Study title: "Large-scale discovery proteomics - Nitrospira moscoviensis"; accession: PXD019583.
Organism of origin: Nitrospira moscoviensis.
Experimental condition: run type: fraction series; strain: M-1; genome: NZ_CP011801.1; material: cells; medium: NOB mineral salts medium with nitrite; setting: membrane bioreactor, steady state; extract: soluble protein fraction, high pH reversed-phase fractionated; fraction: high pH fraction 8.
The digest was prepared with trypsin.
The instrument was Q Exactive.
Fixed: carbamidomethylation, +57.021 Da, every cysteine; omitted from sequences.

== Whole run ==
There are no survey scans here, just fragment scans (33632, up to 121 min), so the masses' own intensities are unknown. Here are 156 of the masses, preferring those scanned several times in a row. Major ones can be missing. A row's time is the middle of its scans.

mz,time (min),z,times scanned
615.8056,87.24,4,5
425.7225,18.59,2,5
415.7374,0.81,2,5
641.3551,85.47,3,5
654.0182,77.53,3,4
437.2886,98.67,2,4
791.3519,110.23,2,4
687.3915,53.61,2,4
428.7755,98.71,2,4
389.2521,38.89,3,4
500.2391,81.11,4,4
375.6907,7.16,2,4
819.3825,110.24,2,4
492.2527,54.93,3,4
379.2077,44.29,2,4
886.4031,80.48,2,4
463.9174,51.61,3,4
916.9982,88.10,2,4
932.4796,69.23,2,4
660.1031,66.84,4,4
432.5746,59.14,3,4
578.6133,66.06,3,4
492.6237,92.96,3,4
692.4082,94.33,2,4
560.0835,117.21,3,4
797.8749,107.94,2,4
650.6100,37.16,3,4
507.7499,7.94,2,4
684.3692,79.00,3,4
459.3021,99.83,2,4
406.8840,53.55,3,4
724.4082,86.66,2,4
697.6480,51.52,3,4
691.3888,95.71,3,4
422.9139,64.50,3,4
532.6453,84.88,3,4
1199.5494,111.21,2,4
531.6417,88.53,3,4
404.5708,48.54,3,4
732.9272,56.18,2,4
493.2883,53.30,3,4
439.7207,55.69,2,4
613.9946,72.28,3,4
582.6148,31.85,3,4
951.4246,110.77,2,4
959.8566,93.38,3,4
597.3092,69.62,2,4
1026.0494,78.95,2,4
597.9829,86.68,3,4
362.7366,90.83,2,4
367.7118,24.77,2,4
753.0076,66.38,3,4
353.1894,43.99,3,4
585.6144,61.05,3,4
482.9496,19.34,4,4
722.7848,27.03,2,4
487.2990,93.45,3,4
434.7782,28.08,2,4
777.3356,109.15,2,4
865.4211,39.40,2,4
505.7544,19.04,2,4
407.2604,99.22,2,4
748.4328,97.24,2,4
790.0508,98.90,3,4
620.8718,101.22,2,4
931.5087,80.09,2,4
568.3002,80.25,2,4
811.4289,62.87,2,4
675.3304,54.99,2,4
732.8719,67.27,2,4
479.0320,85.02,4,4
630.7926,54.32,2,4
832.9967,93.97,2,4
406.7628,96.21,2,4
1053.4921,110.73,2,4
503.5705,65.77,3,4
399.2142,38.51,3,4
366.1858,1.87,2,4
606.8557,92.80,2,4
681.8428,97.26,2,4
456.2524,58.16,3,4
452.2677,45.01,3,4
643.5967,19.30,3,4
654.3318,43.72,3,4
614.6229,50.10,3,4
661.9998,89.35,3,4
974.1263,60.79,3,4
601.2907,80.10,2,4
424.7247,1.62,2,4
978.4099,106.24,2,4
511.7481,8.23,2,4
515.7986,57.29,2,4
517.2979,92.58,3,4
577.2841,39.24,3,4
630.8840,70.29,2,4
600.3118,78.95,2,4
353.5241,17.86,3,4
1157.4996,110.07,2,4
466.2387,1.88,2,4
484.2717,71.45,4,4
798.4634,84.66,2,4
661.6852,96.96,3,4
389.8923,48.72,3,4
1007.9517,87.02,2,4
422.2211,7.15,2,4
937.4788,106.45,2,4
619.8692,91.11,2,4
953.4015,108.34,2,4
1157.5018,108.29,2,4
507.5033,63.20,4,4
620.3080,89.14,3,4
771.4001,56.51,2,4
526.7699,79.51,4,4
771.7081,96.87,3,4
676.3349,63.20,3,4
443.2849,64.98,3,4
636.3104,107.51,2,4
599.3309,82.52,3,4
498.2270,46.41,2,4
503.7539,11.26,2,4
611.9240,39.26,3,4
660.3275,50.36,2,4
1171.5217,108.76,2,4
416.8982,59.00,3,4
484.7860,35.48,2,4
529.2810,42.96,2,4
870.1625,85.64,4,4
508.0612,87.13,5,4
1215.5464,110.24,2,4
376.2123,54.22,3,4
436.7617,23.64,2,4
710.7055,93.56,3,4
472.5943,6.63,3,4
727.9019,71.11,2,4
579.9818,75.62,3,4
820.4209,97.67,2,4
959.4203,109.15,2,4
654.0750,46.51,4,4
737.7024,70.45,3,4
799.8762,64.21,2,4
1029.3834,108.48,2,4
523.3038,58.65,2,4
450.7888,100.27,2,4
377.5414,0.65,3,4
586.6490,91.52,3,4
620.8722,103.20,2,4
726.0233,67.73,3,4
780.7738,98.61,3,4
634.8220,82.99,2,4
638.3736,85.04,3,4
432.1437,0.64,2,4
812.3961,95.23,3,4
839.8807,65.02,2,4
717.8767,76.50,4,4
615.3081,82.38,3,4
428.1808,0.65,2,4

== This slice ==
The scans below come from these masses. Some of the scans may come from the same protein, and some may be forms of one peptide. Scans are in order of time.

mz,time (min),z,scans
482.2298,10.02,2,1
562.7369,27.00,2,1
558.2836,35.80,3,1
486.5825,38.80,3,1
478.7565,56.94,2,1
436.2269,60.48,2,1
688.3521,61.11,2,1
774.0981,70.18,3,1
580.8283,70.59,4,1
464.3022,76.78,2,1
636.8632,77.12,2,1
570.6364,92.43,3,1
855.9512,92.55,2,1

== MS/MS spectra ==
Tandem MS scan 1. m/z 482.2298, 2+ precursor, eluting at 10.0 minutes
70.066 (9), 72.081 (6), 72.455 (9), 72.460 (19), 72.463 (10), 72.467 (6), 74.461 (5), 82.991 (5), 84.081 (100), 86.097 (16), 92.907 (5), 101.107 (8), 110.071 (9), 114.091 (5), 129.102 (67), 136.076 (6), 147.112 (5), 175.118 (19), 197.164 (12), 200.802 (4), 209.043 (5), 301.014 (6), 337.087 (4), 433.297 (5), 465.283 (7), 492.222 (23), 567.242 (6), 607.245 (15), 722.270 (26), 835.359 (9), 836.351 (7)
Peptide candidates:
1) KIDDMGER (confidence 99%)
Source protein: Large ribosomal subunit assembly factor BipA (bipA, A0A0K2GJ89)
Assigned peaks:
- 84.081: immonium K-17
- 86.097: immonium L/I
- 101.107: a1
- 175.118: y1
- 492.222: y4
- 607.245: y5
- 722.270: y6
- 835.359: y7

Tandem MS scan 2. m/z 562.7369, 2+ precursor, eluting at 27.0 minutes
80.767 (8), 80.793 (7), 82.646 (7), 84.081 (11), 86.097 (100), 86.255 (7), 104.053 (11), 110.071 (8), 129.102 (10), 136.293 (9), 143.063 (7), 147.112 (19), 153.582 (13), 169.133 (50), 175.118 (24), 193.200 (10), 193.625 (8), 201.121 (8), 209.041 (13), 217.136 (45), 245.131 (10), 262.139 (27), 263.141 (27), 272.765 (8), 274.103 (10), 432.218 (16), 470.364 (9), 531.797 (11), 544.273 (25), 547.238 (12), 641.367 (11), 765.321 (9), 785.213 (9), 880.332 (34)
Peptide candidates:
1) IMDSMDQER (confidence 99%)
Source protein: Large ribosomal subunit assembly factor BipA (bipA, A0A0K2GJ89)
Assigned peaks:
- 86.097: immonium L/I
- 104.053: immonium M
- 175.118: y1
- 217.136: a2
- 245.131: b2
- 432.218: y3
- 547.238: y4
- 765.321: y6
- 880.332: y7

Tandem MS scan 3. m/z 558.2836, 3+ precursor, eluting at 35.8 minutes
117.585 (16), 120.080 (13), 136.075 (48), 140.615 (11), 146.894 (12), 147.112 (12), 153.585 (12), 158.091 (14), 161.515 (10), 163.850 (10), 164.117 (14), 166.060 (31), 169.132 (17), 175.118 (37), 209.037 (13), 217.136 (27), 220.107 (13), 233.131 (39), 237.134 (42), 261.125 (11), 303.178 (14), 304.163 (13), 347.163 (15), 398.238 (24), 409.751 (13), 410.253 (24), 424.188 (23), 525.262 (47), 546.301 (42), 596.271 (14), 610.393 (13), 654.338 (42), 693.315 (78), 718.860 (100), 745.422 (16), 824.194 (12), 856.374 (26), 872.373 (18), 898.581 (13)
Peptide candidates:
1) VHETDSADRFLVAGR (confidence 90%)
Source protein: Large ribosomal subunit assembly factor BipA (bipA, A0A0K2GJ89)
Assigned peaks:
- 120.080: immonium F
- 158.091: y1-17
- 175.118: y1
- 237.134: b2
- 303.178: y3
- 409.751: y7^2
- 525.262: y14^3
- 546.301: y10^2
- 654.338: y12^2
- 718.860: y13^2

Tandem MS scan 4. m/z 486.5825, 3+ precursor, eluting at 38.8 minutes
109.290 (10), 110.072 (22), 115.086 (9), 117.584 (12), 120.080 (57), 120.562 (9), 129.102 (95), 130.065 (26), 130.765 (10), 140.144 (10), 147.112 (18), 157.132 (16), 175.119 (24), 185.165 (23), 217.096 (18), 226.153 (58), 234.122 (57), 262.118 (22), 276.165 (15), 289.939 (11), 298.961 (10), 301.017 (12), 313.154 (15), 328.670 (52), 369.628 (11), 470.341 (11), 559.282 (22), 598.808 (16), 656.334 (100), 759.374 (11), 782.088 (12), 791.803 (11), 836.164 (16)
Peptide candidates:
1) NFLSDPKPPGETR (confidence 90%)
Source protein: Glycosyltransferase 2-like domain-containing protein (NITMOv2_3494, A0A0K2GG15)
Assigned peaks:
- 120.080: immonium F
- 175.119: y1
- 226.153: int(PK)
- 234.122: a2
- 262.118: b2
- 276.165: y2
- 328.670: y6^2
- 559.282: y5
- 598.808: y11^2
- 656.334: y6

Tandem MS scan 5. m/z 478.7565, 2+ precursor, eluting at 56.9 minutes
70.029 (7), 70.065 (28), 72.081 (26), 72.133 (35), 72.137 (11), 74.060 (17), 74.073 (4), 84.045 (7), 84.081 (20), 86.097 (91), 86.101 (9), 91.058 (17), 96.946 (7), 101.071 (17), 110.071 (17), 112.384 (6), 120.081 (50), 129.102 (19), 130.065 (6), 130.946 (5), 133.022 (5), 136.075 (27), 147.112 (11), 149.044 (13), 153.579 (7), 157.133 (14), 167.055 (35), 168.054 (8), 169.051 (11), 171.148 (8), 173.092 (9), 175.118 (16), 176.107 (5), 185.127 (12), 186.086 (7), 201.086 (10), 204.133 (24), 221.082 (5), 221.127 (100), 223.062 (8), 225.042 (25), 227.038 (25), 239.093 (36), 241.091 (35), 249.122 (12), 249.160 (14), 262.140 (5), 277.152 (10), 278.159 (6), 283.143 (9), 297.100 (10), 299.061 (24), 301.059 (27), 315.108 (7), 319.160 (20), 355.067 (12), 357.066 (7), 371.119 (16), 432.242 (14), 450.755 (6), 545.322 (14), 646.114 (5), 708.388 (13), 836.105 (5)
Peptide candidates:
1) TFYLLDGK (confidence 99%)
Source protein: Glycosyltransferase 2-like domain-containing protein (NITMOv2_3494, A0A0K2GG15)
Assigned peaks:
- 74.060: a1
- 84.081: immonium K-17
- 86.097: immonium L/I
- 120.081: immonium F
- 129.102: y1-18
- 136.075: immonium Y
- 147.112: y1
- 204.133: y2
- 221.127: a2
- 249.122: b2
- 319.160: y3
- 432.242: y4
- 545.322: y5
- 708.388: y6

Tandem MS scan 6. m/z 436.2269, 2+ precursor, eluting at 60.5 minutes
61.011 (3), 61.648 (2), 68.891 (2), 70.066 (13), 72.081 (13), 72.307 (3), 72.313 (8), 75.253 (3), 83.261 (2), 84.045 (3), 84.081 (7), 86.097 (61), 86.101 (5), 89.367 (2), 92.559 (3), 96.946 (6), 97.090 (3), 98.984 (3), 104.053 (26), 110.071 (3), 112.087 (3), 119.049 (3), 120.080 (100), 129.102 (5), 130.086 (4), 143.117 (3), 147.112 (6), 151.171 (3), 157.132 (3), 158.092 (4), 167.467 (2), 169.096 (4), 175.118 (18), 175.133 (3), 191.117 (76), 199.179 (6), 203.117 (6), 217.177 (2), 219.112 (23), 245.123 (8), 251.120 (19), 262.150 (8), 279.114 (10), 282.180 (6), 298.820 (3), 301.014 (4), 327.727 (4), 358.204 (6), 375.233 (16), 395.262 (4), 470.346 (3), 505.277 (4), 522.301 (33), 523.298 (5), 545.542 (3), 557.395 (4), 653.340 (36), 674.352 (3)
Peptide candidates:
1) AFMFLSR (confidence 99%)
Source protein: Glycosyltransferase 2-like domain-containing protein (NITMOv2_3494, A0A0K2GG15)
Assigned peaks:
- 86.097: immonium L/I
- 104.053: immonium M
- 112.087: immonium R-17
- 120.080: immonium F
- 158.092: y1-17
- 175.118: y1
- 191.117: a2
- 219.112: b2
- 245.123: y2-17
- 251.120: int(FM-28)
- 262.150: y2
- 279.114: int(FM)
- 358.204: y3-17
- 375.233: y3
- 505.277: y4-17
- 522.301: y4
- 653.340: y5

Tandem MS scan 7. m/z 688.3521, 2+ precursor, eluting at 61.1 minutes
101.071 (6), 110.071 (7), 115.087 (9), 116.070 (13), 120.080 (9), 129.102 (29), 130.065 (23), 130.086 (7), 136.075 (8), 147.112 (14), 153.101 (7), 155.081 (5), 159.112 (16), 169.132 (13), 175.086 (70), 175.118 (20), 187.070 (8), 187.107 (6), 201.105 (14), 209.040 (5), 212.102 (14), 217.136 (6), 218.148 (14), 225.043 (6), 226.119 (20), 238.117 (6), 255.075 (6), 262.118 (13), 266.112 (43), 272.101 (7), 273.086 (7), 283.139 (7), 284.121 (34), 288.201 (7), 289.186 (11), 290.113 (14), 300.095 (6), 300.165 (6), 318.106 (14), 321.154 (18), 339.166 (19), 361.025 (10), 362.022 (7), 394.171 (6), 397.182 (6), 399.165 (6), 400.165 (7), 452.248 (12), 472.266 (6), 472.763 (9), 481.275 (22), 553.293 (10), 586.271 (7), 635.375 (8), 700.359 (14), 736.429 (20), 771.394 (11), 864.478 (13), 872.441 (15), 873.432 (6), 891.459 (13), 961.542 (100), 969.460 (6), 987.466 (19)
Peptide candidates:
1) EGPMPQTTFVLR (confidence 99%)
Source protein: Large ribosomal subunit assembly factor BipA (bipA, A0A0K2GJ89)
Assigned peaks:
- 101.071: immonium Q
- 120.080: immonium F
- 175.118: y1
- 187.070: b2
- 266.112: b3-18
- 284.121: b3
- 288.201: y2
- 472.266: y8-18^2
- 472.763: y8-17^2
- 481.275: y8^2
- 635.375: y5
- 736.429: y6
- 864.478: y7
- 961.542: y8

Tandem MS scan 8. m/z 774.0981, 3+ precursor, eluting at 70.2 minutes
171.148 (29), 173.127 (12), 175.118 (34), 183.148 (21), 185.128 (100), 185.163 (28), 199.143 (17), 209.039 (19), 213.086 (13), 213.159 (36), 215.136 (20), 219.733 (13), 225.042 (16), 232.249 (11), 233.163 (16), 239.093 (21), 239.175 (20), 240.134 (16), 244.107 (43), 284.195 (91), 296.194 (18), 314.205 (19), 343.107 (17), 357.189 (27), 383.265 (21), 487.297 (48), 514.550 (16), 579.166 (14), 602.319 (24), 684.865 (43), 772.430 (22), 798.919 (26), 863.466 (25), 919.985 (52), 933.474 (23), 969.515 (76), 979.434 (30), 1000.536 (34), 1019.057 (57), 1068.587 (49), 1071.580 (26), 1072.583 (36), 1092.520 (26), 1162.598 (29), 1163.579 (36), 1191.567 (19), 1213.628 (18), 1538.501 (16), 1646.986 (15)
Peptide candidates:
1) AIVVVNKIDRPDAVIDDVVNR (confidence 99%)
Source protein: Large ribosomal subunit assembly factor BipA (bipA, A0A0K2GJ89)
Assigned peaks:
- 171.148: int(VV-28)
- 175.118: y1
- 185.128: b2
- 185.163: int(IV-28)
- 199.143: int(VV)
- 213.086: int(PD)
- 213.159: int(IV)
- 284.195: b3
- 383.265: b4
- 487.297: y4
- 602.319: y5
- 684.865: y12^2
- 798.919: y14^2
- 919.985: y16^2
- 969.515: y17^2
- 1000.536: y9
- 1019.057: y18^2
- 1068.587: y19^2

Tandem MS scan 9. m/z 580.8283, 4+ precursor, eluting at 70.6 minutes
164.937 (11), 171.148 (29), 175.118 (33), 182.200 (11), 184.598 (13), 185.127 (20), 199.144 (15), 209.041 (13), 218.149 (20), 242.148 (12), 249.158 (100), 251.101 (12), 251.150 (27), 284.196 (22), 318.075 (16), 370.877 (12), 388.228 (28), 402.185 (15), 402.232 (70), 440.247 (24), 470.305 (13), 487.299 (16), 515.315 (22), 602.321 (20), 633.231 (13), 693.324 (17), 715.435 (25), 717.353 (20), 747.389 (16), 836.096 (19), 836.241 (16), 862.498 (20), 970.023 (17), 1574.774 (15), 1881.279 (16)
The same neutral mass as scan 8, in a different charge state and at about the same time. Recurring here: that scan's b2, b3, y1, y4 and y5.
Peptide candidates:
1) AIVVVNKIDRPDAVIDDVVNR (confidence 90%)
Source protein: Large ribosomal subunit assembly factor BipA (bipA, A0A0K2GJ89)
Assigned peaks:
- 175.118: y1
- 185.127: b2
- 284.196: b3
- 388.228: y3
- 487.299: y4
- 602.321: y5
- 717.353: y6
Likely co-fragmented peptide: YILHTHLFSLLPSAK (3+, m/z 580.66): y2 218.149, y4 402.232, y5 515.315, y7 715.435, y8 862.498

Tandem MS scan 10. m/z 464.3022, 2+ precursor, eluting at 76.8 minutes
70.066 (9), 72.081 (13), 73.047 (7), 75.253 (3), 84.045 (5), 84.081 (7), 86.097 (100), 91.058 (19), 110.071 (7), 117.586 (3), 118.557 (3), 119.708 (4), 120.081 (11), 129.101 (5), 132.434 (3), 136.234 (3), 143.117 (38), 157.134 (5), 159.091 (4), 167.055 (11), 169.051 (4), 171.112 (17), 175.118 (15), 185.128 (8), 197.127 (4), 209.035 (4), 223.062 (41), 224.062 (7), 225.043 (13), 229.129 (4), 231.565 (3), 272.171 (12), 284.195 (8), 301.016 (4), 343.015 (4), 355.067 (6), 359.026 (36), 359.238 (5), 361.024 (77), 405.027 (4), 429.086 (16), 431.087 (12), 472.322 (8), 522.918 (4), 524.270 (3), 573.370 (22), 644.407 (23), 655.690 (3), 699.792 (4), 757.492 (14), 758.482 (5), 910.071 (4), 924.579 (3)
Peptide candidates:
1) GLLATLLAR (confidence 99%)
Source protein: Two-component response regulator (NITMOv2_3264, A0A0K2GFM9)
Assigned peaks:
- 86.097: immonium L/I
- 143.117: a2
- 171.112: b2
- 175.118: y1
- 229.129: y2-17
- 284.195: b3
- 359.238: y3
- 472.322: y4
- 573.370: y5
- 644.407: y6
- 757.492: y7

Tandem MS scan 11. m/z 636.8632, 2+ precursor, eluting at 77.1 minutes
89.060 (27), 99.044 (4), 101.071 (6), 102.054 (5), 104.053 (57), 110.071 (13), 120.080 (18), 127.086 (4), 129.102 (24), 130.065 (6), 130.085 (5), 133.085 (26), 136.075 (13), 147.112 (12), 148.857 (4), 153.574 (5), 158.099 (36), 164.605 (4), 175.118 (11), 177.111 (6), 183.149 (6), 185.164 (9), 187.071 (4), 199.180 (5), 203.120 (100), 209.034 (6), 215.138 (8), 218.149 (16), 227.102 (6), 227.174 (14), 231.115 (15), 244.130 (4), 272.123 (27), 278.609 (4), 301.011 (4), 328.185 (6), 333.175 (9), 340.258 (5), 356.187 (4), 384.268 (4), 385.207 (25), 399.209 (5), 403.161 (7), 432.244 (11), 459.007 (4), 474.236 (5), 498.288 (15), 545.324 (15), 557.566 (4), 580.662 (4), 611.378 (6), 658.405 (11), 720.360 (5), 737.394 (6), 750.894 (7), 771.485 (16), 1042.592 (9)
Peptide candidates:
1) MVDGVLILVDAK (confidence 99%)
Source protein: Large ribosomal subunit assembly factor BipA (bipA, A0A0K2GJ89)
Assigned peaks:
- 104.053: immonium M
- 129.102: y1-18
- 130.085: y1-17
- 147.112: y1
- 203.120: a2
- 218.149: y2
- 231.115: b2
- 272.123: int(VDG)
- 328.185: int(LVD)
- 333.175: y3
- 340.258: int(LIL)
- 385.207: int(DGVL)
- 403.161: b4
- 432.244: y4
- 545.324: y5
- 658.405: y6
- 771.485: y7
- 1042.592: y10

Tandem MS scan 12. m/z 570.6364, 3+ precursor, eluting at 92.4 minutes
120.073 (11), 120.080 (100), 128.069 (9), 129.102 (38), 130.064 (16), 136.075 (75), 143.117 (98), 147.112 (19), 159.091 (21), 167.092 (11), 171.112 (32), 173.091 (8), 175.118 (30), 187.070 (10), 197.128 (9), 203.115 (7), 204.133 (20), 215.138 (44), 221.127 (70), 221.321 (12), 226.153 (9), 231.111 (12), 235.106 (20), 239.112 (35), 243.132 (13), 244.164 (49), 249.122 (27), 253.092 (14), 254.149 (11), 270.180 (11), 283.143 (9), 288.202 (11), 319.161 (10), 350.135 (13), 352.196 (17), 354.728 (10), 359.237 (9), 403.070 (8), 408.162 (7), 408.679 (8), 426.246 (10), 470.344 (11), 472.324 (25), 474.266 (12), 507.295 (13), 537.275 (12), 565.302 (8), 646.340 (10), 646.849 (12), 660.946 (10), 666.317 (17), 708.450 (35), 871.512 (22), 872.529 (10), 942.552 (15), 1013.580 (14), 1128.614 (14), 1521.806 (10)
Peptide candidates:
1) GITFYDAAYHVLALR (confidence 99%)
Source protein: PIN domain-containing protein (NITMOv2_0937, A0A0K2G8S2)
Assigned peaks:
- 120.080: immonium F
- 136.075: immonium Y
- 143.117: a2
- 171.112: b2
- 175.118: y1
- 187.070: int(DA)
- 197.128: int(IT-18)
- 215.138: int(IT)
- 221.127: int(TF-28)
- 231.111: int(TF-18)
- 235.106: int(AY)
- 244.164: a3
- 249.122: int(TF)
- 254.149: b3-18
- 288.202: y2
- 350.135: int(YDA)
- 354.728: y6^2
- 359.237: y3
- 472.324: y4
- 507.295: y9^2
- 646.340: y11^2
- 708.450: y6
- 871.512: y7
- 942.552: y8
- 1013.580: y9
- 1128.614: y10

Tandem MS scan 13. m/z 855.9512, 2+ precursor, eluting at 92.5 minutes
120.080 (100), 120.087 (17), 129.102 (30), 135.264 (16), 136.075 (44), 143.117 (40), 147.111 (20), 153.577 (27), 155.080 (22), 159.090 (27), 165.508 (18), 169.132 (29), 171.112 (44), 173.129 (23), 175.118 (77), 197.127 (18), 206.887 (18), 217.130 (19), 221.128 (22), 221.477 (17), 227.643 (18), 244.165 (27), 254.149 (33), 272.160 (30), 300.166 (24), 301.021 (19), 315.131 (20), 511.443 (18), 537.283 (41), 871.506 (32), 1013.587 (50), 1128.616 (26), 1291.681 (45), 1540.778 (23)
Peptide candidates:
1) GITFYDAAYHVLALR via the M+1 peak (confidence 99%)
Source protein: PIN domain-containing protein (NITMOv2_0937, A0A0K2G8S2)
Assigned peaks:
- 120.080: immonium F
- 136.075: immonium Y
- 143.117: a2
- 171.112: b2
- 175.118: y1
- 244.165: a3
- 254.149: b3-18
- 272.160: b3
- 871.506: y7
- 1013.587: y9
- 1128.616: y10
- 1291.681: y11

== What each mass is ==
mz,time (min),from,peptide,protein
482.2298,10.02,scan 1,KIDDMGER,bipA
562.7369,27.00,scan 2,IMDSMDQER,bipA
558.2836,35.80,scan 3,VHETDSADRFLVAGR,bipA
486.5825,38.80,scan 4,NFLSDPKPPGETR,Glycosyltransferase 2-like domain-containing protein (A0A0K2GG15)
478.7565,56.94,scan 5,TFYLLDGK,Glycosyltransferase 2-like domain-containing protein (A0A0K2GG15)
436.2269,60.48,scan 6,AFMFLSR,Glycosyltransferase 2-like domain-containing protein (A0A0K2GG15)
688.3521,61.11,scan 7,EGPMPQTTFVLR,bipA
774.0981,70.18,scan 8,AIVVVNKIDRPDAVIDDVVNR,bipA
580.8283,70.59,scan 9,AIVVVNKIDRPDAVIDDVVNR,bipA
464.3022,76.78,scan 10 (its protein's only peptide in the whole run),GLLATLLAR,Two-component response regulator (A0A0K2GFM9) (rests on one peptide)
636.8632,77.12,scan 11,MVDGVLILVDAK,bipA
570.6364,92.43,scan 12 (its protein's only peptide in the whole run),GITFYDAAYHVLALR,PIN domain-containing protein (A0A0K2G8S2) (rests on one peptide)
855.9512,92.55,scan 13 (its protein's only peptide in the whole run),GITFYDAAYHVLALR via the M+1 peak,PIN domain-containing protein (A0A0K2G8S2) (rests on one peptide)

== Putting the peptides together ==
- Scans 1, 2, 3, 7, 8, 9 and 11: 6 peptides of Large ribosomal subunit assembly factor BipA (bipA, A0A0K2GJ89). These scans cover residues 43-59, 100-123, 132-152 and 356-370 of its 618 residues.
- Scans 4, 5 and 6: 3 peptides of Glycosyltransferase 2-like domain-containing protein (NITMOv2_3494, A0A0K2GG15). These scans cover residues 70-76 and 191-211 of its 310 residues.